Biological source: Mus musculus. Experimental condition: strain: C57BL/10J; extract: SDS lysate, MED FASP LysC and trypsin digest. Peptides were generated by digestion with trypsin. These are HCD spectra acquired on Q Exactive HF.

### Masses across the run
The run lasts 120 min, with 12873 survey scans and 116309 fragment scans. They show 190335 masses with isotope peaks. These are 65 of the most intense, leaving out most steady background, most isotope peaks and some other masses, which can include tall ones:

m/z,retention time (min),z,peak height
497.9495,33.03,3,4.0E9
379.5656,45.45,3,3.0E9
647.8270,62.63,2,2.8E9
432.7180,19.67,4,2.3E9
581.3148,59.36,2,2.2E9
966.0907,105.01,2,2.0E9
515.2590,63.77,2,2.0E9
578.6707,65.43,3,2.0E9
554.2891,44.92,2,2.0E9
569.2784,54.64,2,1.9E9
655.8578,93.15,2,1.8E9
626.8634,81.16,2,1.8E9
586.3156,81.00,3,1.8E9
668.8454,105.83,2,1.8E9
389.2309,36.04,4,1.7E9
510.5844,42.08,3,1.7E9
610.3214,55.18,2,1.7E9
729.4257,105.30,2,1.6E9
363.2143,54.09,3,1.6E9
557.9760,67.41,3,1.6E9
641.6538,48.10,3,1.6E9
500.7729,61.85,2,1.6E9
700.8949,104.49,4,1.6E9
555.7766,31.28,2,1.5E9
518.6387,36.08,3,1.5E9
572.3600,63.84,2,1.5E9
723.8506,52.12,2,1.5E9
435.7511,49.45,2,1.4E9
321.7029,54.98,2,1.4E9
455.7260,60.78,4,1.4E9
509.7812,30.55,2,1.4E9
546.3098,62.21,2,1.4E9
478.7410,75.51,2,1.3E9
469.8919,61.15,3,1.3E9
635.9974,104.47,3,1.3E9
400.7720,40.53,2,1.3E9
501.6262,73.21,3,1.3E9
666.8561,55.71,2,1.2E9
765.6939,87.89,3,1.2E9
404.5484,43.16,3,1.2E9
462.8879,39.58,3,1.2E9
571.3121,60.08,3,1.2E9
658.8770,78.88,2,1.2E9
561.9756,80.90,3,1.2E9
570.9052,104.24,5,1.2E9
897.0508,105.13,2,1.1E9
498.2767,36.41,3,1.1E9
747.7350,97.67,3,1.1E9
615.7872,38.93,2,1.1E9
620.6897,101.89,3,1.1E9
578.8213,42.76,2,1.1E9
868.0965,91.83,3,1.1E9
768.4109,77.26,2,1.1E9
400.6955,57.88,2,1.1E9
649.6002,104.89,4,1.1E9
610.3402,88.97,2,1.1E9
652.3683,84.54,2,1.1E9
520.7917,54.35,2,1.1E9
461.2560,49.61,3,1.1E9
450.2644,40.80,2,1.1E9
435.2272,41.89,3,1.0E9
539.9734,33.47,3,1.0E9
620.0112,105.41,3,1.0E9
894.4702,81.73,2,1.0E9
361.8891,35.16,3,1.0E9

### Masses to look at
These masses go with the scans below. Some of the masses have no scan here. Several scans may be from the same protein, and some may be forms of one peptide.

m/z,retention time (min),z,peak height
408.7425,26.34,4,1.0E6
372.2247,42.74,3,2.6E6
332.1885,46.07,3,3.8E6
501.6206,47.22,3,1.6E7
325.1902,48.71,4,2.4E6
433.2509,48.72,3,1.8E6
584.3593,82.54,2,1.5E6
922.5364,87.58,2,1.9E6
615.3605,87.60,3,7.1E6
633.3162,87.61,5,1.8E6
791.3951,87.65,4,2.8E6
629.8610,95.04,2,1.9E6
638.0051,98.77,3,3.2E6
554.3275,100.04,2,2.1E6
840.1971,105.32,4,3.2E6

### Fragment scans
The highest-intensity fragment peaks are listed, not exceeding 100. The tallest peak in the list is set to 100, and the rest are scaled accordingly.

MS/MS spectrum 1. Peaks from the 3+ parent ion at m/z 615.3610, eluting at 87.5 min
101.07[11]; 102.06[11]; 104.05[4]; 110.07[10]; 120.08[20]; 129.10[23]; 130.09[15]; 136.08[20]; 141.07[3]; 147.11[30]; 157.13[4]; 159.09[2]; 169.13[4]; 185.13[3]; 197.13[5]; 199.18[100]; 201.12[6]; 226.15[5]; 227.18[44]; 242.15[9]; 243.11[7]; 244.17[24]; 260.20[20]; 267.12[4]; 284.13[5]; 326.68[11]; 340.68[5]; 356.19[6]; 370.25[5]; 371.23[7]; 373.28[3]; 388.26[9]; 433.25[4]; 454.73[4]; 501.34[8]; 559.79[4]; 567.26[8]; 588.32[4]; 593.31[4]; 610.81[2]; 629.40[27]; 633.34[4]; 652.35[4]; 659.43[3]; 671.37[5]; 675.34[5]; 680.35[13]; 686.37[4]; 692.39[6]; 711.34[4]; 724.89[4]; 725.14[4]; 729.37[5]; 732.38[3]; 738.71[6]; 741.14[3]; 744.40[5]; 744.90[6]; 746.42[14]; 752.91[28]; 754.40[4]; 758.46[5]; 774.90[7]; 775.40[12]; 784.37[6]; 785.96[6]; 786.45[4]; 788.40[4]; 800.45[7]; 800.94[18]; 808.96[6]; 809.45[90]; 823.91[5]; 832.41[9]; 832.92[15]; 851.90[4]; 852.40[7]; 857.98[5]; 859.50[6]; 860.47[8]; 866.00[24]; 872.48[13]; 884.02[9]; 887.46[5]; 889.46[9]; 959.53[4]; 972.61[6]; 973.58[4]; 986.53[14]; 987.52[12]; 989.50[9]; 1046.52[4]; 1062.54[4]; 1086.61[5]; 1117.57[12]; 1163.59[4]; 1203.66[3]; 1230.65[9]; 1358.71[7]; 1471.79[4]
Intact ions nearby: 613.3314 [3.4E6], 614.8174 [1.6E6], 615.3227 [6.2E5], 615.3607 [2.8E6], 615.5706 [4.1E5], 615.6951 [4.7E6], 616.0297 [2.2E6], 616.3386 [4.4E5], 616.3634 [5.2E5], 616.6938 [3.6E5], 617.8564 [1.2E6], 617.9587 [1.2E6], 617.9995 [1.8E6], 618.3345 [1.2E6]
Peptide call: LLLYRVVDNEGALQLK
Confidence: 0.99
Fragment assignments: imm Q (101.07), imm E (102.06), y1-H2O+ (129.10), y1-NH3+ (130.09), imm Y (136.08), y1+ (147.11), AL-CO internal (157.13), AL internal (185.13), a2+ (199.18), b2+ (227.18), LQ internal (242.15), y2+ (260.20), y3-H2O+ (370.25), y3-NH3+ (371.23), y3+ (388.26), LYR internal (433.25), y4+ (501.34), y6+ (629.40), b5+ (659.43), y13-NH3++ (744.40), y13-NH3++ iso1 (744.90), y13++ (752.91), y14-H2O++ (800.45), y14-NH3++ (800.94), y14++ (809.45), y15++ (866.00), y8+ (872.48), y9+ (987.52)

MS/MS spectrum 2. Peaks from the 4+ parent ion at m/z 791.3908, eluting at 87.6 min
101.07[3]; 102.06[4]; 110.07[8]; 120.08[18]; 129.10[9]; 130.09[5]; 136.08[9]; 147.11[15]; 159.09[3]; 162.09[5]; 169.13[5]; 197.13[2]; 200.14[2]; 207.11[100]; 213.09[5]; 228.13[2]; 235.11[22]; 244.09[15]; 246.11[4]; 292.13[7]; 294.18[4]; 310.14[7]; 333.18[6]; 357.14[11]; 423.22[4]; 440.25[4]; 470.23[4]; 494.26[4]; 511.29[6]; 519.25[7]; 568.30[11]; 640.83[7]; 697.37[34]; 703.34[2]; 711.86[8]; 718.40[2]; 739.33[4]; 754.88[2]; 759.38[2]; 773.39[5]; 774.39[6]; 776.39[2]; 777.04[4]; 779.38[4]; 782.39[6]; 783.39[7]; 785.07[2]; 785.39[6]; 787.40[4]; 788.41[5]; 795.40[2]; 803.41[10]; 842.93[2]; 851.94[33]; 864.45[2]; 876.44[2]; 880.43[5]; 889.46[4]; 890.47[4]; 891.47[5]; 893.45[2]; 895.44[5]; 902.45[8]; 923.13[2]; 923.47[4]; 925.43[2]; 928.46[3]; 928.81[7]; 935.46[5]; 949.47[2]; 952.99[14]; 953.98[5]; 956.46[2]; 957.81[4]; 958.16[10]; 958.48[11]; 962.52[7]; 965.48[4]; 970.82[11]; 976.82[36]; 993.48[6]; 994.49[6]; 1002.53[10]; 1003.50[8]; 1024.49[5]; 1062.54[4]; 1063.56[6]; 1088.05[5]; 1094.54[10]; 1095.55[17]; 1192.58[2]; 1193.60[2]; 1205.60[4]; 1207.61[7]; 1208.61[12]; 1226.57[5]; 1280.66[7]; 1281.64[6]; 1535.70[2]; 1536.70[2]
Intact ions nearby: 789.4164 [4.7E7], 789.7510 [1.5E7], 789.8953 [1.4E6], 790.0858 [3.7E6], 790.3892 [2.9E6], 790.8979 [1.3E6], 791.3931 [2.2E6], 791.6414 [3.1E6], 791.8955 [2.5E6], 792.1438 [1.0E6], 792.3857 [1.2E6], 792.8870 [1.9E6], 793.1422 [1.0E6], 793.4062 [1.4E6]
Peptide call: SFGSGTELGHWVTTPPDIPGSRNLHWGEK
Confidence: 0.99
Fragment assignments: imm E (102.06), imm H (110.07), imm F (120.08), y1-H2O+ (129.10), y1-NH3+ (130.09), y1+ (147.11), imm W (159.09), NL-CO internal (200.14), a2+ (207.11), PD internal (213.09), NL internal (228.13), b2+ (235.11), SGT internal (246.11), b3+ (292.13), PPD internal (310.14), y3+ (333.18), PPDI internal (423.22), y4+ (519.25), y15+++ (568.30), y11++ (640.83), y12++ (697.37), y13++ (754.88), y20+++ (776.39), b15++ (779.38), y21+++ (795.40), y14++ (803.41), y15-H2O++ (842.93), y15++ (851.94), y16-H2O++ (893.45), y16++ (902.45), y25+++ (928.81), y17++ (952.99), y26+++ (957.81), y27+++ (976.82), y18++ (1002.53), y19++ (1095.55), y21++ (1192.58), y11+ (1280.66)

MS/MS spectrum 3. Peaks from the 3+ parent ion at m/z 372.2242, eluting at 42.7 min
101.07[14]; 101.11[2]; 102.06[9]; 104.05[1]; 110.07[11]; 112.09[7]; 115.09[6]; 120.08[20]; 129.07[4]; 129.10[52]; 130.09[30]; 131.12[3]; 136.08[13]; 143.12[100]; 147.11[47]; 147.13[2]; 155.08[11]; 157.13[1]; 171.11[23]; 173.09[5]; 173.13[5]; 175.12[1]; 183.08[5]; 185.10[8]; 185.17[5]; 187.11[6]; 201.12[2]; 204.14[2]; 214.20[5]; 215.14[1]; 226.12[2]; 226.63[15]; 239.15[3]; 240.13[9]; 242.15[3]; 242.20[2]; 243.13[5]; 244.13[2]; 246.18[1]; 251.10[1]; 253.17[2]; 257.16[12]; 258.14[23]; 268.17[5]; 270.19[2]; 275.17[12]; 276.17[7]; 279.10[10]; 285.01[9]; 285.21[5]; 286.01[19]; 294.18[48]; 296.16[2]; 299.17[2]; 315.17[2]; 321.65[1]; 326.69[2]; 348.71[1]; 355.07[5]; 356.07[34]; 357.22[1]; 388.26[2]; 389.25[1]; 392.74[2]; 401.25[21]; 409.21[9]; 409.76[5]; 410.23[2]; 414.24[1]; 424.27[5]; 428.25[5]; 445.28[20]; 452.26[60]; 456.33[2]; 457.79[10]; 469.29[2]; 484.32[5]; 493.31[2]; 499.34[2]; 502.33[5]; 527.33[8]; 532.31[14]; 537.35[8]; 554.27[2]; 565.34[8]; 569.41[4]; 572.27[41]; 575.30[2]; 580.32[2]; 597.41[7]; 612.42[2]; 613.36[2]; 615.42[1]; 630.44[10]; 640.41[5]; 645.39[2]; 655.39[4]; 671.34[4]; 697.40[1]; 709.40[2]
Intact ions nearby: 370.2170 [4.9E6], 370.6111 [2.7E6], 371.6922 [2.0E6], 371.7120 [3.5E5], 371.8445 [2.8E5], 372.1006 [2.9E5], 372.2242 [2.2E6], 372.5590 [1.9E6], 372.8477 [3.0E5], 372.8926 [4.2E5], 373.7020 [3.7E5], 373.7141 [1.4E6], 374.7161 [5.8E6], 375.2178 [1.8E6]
Peptide call: EAIRISGIQK
Confidence: 0.99
Fragment assignments: imm Q (101.07), imm K (101.11), a1+ (102.06), imm R-NH3 (112.09), y1-H2O+ (129.10), y1-NH3+ (130.09), y1+ (147.11), a2+ (173.09), b2-H2O+ (183.08), b4-H2O++ (226.63), y2-H2O+ (257.16), y2-NH3+ (258.14), y2+ (275.17), b3-H2O+ (296.16), GIQ internal (299.17), b6-H2O++ (326.69), RIS internal (357.22), y3+ (388.26), y7-NH3++ (392.74), y7++ (401.25), RISG internal (414.24), y4-NH3+ (428.25), y4+ (445.28), b4-H2O+ (452.26), y8++ (457.79), y9++ (493.31), y5+ (532.31), b5-H2O+ (565.34), y6+ (645.39), b7-H2O+ (709.40)

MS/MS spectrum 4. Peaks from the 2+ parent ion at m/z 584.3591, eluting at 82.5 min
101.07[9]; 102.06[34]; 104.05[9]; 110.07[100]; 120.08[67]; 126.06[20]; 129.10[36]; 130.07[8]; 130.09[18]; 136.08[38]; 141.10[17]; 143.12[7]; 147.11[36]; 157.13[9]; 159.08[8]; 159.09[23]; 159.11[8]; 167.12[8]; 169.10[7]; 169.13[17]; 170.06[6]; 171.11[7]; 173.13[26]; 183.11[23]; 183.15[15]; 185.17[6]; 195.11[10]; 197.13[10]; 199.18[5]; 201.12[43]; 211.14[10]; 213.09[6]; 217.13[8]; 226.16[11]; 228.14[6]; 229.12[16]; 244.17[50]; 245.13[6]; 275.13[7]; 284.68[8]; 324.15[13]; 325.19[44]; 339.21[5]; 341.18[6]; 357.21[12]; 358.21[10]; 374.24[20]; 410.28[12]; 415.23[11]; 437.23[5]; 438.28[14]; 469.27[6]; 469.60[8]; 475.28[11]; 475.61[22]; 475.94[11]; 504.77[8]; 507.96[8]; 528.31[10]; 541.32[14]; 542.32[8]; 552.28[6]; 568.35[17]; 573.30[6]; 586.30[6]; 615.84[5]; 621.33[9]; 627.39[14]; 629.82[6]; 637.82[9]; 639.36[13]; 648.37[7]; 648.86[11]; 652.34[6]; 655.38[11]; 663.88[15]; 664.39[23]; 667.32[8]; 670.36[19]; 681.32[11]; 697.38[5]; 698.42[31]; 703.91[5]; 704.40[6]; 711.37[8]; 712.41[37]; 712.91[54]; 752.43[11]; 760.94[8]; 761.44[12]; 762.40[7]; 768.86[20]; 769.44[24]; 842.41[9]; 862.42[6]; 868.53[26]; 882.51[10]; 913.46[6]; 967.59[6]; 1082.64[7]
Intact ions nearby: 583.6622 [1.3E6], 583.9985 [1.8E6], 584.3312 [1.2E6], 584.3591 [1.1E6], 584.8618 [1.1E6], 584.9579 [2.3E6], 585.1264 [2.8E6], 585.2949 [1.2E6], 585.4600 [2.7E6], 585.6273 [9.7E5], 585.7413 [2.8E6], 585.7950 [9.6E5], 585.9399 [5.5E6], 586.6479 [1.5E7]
Peptide call: LSVGIAVLGNPK
Confidence: 0.99
Fragment assignments: y1-H2O+ (129.10), y1-NH3+ (130.09), y1+ (147.11), a2+ (173.13), b2-H2O+ (183.11), b2+ (201.12), y2-H2O+ (226.16), y2+ (244.17), b4-H2O+ (339.21), y3-NH3+ (341.18), b4+ (357.21), y3+ (358.21), y4+ (415.23), y5+ (528.31), y6+ (627.39), y7+ (698.42), y9+ (868.53), y10+ (967.59)
Apparently also in the isolation window: LDPPPFSLIVETRHK (3+), giving b2+ (229.12), y4+ (541.32), y5+ (670.36), y6+ (769.44), y7+ (882.51), y9+ (1082.64)

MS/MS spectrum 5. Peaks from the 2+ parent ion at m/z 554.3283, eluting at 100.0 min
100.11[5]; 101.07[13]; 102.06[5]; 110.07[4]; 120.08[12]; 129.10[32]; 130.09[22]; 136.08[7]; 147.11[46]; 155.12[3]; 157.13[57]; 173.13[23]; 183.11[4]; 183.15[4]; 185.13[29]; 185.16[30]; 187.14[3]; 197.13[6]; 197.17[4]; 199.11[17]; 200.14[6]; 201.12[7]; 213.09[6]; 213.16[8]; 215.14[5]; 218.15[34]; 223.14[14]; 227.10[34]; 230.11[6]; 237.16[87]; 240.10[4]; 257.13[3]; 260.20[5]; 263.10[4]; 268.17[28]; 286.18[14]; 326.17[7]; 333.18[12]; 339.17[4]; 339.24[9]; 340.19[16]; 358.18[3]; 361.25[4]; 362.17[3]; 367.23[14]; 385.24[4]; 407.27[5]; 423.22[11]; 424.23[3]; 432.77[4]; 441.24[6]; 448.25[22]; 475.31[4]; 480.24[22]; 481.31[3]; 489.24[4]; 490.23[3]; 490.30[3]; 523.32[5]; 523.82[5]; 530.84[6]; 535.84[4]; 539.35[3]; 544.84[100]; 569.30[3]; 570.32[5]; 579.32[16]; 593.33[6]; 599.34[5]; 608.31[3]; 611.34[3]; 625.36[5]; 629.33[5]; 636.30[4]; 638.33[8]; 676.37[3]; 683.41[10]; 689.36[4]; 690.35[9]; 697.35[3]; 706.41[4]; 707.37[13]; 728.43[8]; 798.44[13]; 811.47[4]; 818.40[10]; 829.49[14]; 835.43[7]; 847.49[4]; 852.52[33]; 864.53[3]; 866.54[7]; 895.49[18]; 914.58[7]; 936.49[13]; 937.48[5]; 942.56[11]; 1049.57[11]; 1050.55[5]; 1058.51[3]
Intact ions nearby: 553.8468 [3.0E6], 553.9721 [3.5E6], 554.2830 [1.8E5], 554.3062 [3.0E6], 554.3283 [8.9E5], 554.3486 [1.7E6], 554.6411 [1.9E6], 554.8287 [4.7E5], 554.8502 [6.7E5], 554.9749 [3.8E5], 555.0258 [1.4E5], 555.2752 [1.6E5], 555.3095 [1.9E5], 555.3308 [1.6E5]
Peptide call: LVPDLYFLK
Confidence: 0.99
Fragment assignments: imm F (120.08), y1-H2O+ (129.10), y1-NH3+ (130.09), imm Y (136.08), y1+ (147.11), a2+ (185.16), b2+ (213.16), y2+ (260.20), y3+ (407.27), y7++ (448.25), y5+ (683.41), y6+ (798.44), y7+ (895.49)

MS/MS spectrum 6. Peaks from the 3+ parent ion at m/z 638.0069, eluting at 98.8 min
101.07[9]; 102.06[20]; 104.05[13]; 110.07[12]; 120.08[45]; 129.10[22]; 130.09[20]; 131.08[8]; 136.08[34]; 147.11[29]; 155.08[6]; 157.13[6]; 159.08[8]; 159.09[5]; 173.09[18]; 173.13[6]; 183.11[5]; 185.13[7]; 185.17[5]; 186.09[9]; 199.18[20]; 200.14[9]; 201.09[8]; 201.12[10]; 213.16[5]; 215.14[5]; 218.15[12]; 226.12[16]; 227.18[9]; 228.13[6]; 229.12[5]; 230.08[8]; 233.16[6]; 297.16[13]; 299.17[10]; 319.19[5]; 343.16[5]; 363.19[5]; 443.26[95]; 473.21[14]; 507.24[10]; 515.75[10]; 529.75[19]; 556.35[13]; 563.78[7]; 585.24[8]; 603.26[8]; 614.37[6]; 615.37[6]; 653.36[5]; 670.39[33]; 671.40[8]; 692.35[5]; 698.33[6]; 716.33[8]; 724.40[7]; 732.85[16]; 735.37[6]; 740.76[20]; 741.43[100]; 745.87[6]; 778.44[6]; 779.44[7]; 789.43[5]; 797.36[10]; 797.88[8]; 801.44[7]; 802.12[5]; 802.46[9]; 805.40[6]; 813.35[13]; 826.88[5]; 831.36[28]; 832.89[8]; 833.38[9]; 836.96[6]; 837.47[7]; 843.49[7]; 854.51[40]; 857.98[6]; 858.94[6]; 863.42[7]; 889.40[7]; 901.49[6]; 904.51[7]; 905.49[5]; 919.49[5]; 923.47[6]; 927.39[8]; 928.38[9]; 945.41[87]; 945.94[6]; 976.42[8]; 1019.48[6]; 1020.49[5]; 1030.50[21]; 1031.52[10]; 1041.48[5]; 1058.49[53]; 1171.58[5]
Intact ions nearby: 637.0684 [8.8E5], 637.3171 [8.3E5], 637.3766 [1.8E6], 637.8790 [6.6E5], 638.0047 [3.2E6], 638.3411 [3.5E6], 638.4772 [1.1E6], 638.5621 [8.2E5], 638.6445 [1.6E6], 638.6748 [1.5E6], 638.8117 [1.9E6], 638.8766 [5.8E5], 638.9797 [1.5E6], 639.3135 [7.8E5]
Peptide call: EDRMALDNLLANLPQAK
Confidence: 0.99
Fragment assignments: imm Q (101.07), a1+ (102.06), imm M (104.05), y1-H2O+ (129.10), y1-NH3+ (130.09), y1+ (147.11), AL-CO internal (157.13), AL internal (185.13), AN internal (186.09), LL-CO internal (199.18), y2-H2O+ (200.14), y2-NH3+ (201.12), y2+ (218.15), PQ internal (226.12), LL internal (227.18), NL internal (228.13), LD internal (229.12), DN internal (230.08), PQA internal (297.16), LAN internal (299.17), LDN internal (343.16), y4+ (443.26), b8++ (473.21), b9++ (529.75), y5+ (556.35), b5-H2O+ (585.24), b5+ (603.26), y6-NH3+ (653.36), y6+ (670.39), b6-H2O+ (698.33), b6+ (716.33), y7-NH3+ (724.40), b13++ (735.37), y7+ (741.43), b7-H2O+ (813.35), b7+ (831.36), y8+ (854.51), b8-H2O+ (927.39), b8-NH3+ (928.38), b8+ (945.41), a9+ (1030.50), b9-NH3+ (1041.48), b9+ (1058.49), b10+ (1171.58)

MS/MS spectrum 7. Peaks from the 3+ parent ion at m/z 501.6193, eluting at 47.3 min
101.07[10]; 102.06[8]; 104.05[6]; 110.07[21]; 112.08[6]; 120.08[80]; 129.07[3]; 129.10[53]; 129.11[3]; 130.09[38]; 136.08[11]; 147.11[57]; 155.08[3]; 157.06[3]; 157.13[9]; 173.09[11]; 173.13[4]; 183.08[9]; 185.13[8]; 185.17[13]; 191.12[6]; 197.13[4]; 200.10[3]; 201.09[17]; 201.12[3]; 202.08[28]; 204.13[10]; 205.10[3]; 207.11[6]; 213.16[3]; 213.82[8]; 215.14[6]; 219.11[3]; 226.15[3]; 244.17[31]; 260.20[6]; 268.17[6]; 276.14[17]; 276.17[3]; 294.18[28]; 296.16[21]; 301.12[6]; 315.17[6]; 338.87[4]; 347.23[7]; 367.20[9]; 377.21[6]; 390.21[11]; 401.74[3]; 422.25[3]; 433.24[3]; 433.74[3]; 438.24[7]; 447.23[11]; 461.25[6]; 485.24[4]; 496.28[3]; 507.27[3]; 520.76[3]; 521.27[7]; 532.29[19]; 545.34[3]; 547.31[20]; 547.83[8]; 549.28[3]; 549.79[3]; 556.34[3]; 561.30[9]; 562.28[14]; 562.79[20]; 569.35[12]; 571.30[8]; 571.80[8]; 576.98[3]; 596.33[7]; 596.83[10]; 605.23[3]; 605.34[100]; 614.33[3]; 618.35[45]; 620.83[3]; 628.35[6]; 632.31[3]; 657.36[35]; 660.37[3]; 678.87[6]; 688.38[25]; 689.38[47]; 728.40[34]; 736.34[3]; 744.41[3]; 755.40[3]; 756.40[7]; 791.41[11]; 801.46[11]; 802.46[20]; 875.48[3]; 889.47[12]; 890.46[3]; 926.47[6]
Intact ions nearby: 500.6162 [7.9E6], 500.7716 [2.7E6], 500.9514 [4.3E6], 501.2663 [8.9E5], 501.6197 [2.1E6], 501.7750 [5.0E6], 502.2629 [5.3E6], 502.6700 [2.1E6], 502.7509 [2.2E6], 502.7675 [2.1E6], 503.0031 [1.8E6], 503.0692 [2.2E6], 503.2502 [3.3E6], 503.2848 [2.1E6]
Peptide call: none found

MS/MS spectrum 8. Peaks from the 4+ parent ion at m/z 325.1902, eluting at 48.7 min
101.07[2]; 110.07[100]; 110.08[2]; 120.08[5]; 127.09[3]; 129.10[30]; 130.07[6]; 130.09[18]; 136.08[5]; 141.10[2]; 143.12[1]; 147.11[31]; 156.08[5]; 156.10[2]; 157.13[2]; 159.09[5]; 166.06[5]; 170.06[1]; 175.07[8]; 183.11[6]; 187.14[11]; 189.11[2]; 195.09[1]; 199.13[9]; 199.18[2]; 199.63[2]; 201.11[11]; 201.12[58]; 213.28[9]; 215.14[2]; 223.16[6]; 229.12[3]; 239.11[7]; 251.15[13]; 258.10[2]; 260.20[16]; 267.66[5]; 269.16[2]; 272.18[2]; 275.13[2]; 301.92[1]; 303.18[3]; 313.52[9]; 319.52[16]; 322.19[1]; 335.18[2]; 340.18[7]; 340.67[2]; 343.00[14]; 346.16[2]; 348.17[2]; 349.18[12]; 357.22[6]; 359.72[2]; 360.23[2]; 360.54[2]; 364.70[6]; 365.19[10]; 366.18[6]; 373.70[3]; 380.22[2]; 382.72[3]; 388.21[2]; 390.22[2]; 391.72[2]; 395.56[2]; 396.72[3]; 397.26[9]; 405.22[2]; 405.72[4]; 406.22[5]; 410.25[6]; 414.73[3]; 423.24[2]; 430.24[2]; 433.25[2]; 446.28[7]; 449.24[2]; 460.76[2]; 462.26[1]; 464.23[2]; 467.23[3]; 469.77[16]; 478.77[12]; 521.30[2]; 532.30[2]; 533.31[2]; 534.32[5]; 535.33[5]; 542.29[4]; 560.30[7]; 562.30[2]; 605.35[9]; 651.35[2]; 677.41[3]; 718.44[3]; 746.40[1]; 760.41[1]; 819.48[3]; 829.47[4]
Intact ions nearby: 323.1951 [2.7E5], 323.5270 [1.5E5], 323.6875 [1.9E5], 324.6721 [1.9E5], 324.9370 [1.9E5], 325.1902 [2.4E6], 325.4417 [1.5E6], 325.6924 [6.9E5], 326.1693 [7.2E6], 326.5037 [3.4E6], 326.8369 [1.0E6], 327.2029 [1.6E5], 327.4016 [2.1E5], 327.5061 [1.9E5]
Peptide call: LDIHTLAHHLK
Confidence: 0.99
Fragment assignments: imm H (110.07), y1-H2O+ (129.10), y1-NH3+ (130.09), y1+ (147.11), TL-CO internal (187.14), y3++ (199.13), y3++ iso1 (199.63), a2+ (201.12), TL internal (215.14), IH-CO internal (223.16), b2+ (229.12), HT internal (239.11), IH internal (251.15), y2+ (260.20), y4++ (267.66), HH internal (275.13), y5++ (303.18), y8+++ (319.52), LAH internal (322.19), AHH internal (346.16), y9+++ (357.22), y6++ (359.72), DIH internal (366.18), y3-NH3+ (380.22), b7++ (382.72), y10+++ (395.56), y3+ (397.26), y7++ (410.25), DIHT internal (467.23), y8-H2O++ (469.77), y8++ (478.77), y4+ (534.32), y9++ (535.33), b5-H2O+ (562.30), y5+ (605.35), y6+ (718.44), y7+ (819.48)

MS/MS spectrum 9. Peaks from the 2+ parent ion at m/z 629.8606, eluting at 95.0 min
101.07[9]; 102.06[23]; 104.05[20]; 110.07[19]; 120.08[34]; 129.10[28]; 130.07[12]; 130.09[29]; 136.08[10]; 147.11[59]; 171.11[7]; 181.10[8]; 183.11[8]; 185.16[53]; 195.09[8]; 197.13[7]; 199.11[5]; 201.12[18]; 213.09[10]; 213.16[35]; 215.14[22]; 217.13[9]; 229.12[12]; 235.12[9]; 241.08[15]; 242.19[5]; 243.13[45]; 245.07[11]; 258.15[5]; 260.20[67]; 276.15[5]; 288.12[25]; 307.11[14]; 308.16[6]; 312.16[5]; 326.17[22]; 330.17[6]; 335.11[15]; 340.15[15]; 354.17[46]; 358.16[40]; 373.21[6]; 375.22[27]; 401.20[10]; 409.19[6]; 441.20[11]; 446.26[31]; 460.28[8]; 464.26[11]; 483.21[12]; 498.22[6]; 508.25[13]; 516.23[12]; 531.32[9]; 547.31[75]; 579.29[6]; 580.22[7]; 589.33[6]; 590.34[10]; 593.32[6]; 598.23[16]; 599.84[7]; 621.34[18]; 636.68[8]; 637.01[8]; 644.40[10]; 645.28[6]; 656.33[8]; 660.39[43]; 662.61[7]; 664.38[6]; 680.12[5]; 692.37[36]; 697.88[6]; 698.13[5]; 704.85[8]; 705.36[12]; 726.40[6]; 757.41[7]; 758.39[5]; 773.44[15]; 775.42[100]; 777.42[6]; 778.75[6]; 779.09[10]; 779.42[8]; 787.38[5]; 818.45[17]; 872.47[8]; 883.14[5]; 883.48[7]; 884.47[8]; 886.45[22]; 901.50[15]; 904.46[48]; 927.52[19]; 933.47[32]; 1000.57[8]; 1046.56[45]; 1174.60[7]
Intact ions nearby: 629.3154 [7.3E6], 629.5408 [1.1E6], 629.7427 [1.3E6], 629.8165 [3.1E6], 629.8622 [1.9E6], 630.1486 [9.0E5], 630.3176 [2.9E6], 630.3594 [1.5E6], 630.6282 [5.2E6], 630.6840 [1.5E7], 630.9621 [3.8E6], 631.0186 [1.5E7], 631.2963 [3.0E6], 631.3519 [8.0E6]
Peptide call: VLLDLDMQAIK
Confidence: 0.99
Fragment assignments: imm Q (101.07), imm M (104.05), y1-H2O+ (129.10), y1-NH3+ (130.09), y1+ (147.11), a2+ (185.16), b2+ (213.16), y2-H2O+ (242.19), y2+ (260.20), y5+ (590.34), prec-NH3++ (621.34), y6+ (705.36), y7+ (818.45), y8+ (933.47), y9+ (1046.56)

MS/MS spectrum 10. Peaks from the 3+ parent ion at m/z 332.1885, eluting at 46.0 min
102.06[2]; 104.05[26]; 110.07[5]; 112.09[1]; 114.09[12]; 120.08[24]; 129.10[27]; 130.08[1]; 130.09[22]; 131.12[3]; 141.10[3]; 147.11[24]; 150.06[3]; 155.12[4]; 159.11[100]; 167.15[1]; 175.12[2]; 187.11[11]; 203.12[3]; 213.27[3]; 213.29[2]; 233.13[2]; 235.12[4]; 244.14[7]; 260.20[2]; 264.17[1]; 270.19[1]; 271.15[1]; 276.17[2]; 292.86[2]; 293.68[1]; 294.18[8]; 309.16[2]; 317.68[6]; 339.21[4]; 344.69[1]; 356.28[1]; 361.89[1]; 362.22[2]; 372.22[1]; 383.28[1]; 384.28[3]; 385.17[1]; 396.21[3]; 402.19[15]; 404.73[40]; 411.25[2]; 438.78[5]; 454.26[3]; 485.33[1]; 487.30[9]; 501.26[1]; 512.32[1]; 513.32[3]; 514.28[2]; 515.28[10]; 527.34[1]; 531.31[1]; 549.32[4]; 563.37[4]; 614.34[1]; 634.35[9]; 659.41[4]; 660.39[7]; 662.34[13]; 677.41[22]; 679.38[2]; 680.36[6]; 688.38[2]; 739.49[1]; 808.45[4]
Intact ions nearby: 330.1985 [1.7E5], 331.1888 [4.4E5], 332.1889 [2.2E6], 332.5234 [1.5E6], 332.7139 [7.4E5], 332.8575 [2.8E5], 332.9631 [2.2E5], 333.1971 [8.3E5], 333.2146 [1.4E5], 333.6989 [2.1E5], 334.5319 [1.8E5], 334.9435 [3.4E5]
Peptide call: SVMNRIFK
Confidence: 0.99
Fragment assignments: imm M (104.05), imm R-NH3 (112.09), imm F (120.08), y1-H2O+ (129.10), y1-NH3+ (130.09), y1+ (147.11), a2+ (159.11), b2+ (187.11), RI internal (270.19), NR internal (271.15), y2-H2O+ (276.17), y2+ (294.18), y5++ (339.21), MNR internal (402.19), y6++ (404.73), y7++ (454.26), VMNR internal (501.26), MNRI internal (515.28), NRIF internal (531.31), y4+ (563.37), y5-NH3+ (660.39), y5+ (677.41), y6+ (808.45)

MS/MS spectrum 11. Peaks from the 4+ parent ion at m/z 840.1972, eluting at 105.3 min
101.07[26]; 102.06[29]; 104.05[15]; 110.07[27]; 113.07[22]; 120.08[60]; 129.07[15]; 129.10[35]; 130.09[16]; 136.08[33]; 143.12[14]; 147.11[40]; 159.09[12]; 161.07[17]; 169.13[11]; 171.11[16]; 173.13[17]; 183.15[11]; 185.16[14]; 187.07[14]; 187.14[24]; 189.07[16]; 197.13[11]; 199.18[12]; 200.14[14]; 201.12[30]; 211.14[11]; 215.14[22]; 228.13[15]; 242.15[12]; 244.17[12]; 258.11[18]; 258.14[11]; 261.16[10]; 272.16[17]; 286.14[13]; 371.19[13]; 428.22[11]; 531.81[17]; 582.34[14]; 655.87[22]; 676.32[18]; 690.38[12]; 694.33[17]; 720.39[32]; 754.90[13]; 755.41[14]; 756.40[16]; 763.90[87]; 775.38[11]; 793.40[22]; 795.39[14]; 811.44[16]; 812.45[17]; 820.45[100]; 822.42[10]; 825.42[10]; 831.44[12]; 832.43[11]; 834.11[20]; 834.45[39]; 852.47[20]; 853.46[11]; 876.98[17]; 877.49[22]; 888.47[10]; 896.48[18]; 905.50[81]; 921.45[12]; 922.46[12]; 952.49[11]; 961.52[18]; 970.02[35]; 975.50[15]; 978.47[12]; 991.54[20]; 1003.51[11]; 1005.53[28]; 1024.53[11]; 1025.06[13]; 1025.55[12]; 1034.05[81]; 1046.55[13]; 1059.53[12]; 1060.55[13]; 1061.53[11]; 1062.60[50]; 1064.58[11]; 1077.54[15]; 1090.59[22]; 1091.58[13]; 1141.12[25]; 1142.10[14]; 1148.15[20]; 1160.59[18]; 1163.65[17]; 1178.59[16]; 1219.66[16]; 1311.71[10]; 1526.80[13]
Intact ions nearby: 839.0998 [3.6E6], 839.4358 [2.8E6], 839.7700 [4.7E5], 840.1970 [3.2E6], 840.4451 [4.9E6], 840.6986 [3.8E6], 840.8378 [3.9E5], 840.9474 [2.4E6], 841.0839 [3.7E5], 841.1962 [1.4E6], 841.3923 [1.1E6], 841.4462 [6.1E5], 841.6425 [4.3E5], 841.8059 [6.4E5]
Peptide call: GMGSTFIVQGVTLGAEGIISEFTPLPREVSHK
Confidence: 0.99
Fragment assignments: imm Q (101.07), imm E (102.06), imm M (104.05), imm H (110.07), imm F (120.08), GA internal (129.07), y1-H2O+ (129.10), y1-NH3+ (130.09), LG-CO internal (143.12), y1+ (147.11), a2+ (161.07), LG internal (171.11), VT-CO internal (173.13), PL-CO internal (183.15), EG internal (187.07), TL-CO internal (187.14), b2+ (189.07), TL-H2O internal (197.13), VQ-CO internal (200.14), VT internal (201.12), PL internal (211.14), TL internal (215.14), VQ internal (228.13), LGA internal (242.15), GAE internal (258.11), GVT internal (258.14), FI internal (261.16), TLG internal (272.16), LGAE internal (371.19), y9++ (531.81), y10++ (582.34), y11++ (655.87), b7-H2O+ (676.32), b7+ (694.33), y12++ (720.39), y13-H2O++ (754.90), y6+ (755.41), y13++ (763.90), b8-H2O+ (775.38), b8+ (793.40), y14-H2O++ (811.44), y14++ (820.45), y7-H2O+ (834.45), y7+ (852.47), y15++ (876.98), y15++ iso1 (877.49), y16-H2O++ (896.48), y16++ (905.50), b9+ (921.45), b9+ iso1 (922.46), y17-NH3++ (961.52), y17++ (970.02), b10+ (978.47), y18++ (1005.53), y19-H2O++ (1025.06), y19-NH3++ (1025.55), y19++ (1034.05), b11-H2O+ (1059.53), y9+ (1062.60), b11+ (1077.54), y20++ (1090.59), y21++ (1141.12), b12-H2O+ (1160.59), y10+ (1163.65), b12+ (1178.59), y13+ (1526.80)

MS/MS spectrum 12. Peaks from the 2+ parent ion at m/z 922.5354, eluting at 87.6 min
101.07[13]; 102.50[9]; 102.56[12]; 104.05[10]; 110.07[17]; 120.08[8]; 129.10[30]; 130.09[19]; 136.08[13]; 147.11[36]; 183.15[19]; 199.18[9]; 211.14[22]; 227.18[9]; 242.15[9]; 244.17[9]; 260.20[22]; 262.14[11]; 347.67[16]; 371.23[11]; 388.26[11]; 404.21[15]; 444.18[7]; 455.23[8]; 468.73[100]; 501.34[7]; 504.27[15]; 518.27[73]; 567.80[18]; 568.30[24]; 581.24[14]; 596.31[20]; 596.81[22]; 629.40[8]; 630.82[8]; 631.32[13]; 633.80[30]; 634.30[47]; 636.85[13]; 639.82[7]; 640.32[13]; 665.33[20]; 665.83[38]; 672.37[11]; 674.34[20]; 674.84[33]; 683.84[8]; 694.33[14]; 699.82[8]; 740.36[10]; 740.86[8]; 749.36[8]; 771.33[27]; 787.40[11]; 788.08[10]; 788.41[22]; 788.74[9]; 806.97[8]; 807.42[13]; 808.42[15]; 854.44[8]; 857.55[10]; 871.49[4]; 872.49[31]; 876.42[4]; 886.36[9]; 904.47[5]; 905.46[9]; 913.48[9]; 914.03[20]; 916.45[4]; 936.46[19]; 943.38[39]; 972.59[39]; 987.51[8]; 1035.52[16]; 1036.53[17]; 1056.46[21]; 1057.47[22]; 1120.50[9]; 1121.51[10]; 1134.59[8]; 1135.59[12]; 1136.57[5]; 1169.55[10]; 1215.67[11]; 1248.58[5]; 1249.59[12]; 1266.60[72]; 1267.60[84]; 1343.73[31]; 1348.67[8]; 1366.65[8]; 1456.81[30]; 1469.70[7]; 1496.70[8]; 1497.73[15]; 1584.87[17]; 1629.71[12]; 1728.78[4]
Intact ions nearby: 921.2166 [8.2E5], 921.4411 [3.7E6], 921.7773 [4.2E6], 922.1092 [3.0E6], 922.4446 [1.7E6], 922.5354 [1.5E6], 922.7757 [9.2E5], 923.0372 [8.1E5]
The same neutral mass as scan 1, at another charge and at about the same time. Recurring here: that scan's b2+, y1+, y2+, y3+, y4+, y6+, y8+ and y9+.
Peptide call: LLLYRVVDNEGALQLK
Confidence: 0.99
Fragment assignments: imm Q (101.07), y1-H2O+ (129.10), y1-NH3+ (130.09), imm Y (136.08), y1+ (147.11), a2+ (199.18), b2+ (227.18), GAL internal (242.15), y2+ (260.20), y3-NH3+ (371.23), y3+ (388.26), y4+ (501.34), y6+ (629.40), b11++ (636.85), b12++ (672.37), b7+ (857.55), y8+ (872.49), prec-NH3++ (914.03), b8+ (972.59), y9+ (987.51), b10+ (1215.67), b12+ (1343.73), b13+ (1456.81), b14+ (1584.87)
Apparently also in the isolation window: DGRDHIIEVVGSSMPLIGDHQDEDK (3+), giving y2+ (262.14), b4+ (444.18), b5+ (581.24), b6+ (694.33), y6+ (771.33), b8+ (936.46), y8+ (943.38), b9+ (1035.52), y9+ (1056.46), b10+ (1134.59), y10+ (1169.55), y11+ (1266.60)

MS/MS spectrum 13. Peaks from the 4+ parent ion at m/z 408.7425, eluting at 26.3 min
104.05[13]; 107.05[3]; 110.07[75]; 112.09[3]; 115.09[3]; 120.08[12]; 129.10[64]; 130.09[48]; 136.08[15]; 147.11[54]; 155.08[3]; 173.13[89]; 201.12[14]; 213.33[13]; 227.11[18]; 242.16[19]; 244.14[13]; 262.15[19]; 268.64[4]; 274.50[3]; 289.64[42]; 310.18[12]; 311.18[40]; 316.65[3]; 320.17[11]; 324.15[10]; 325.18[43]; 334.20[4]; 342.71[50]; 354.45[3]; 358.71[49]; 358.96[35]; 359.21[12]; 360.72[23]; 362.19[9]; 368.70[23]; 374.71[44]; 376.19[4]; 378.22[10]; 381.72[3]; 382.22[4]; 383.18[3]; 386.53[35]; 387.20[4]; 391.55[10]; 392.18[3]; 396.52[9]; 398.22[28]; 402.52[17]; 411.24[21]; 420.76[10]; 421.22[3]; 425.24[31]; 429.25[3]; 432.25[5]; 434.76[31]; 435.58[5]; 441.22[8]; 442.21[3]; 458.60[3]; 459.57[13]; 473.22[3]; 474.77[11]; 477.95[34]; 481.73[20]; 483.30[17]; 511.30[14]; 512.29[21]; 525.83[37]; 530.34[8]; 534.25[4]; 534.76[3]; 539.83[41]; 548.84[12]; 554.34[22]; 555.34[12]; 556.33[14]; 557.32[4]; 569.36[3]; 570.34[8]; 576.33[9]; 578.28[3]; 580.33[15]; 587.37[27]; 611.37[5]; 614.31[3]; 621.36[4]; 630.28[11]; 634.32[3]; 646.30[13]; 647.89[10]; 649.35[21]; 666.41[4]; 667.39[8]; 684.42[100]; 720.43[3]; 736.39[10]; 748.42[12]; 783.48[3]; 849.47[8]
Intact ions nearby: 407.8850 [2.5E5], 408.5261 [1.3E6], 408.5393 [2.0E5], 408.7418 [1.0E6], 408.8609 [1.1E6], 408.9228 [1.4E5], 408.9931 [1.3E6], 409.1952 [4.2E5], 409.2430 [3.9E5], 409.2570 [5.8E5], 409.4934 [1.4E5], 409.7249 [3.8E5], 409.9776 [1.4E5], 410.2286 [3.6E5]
Peptide call: unidentified

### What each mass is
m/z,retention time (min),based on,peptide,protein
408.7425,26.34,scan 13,not assigned,-
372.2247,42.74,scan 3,EAIRISGIQK,Abca5
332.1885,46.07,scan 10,SVMNRIFK,Gapvd1
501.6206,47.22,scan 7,not assigned,-
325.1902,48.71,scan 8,LDIHTLAHHLK,Gapvd1
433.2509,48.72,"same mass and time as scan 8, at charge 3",LDIHTLAHHLK,Gapvd1
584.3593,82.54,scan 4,LSVGIAVLGNPK,Abca5
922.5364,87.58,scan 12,LLLYRVVDNEGALQLK,Wdr13
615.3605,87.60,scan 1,LLLYRVVDNEGALQLK,Wdr13
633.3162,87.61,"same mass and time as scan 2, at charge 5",SFGSGTELGHWVTTPPDIPGSRNLHWGEK,Slc25a46
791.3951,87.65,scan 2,SFGSGTELGHWVTTPPDIPGSRNLHWGEK,Slc25a46
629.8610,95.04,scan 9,VLLDLDMQAIK,Abca5
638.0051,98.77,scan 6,EDRMALDNLLANLPQAK,Gapvd1
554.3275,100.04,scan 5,LVPDLYFLK,Abca5
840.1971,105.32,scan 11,GMGSTFIVQGVTLGAEGIISEFTPLPREVSHK,Slc25a46

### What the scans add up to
- Scans 2 and 11: 2 peptides of Mitochondrial outer membrane protein SLC25A46 (Slc25a46, Q9CQS4). These scans cover residues 32-60 and 162-193 of its 418 residues.
- Scans 3, 4, 5 and 9: 4 peptides of Cholesterol transporter ABCA5 (Abca5, Q8K448). These scans cover residues 476-485, 598-608, 623-634 and 895-903 of its 1642 residues.
- Scans 6, 8 and 10: 3 peptides of GTPase-activating protein and VPS9 domain-containing protein 1 (Gapvd1, Q6PAR5). These scans cover residues 4-14, 432-448 and 1300-1307 of its 1458 residues.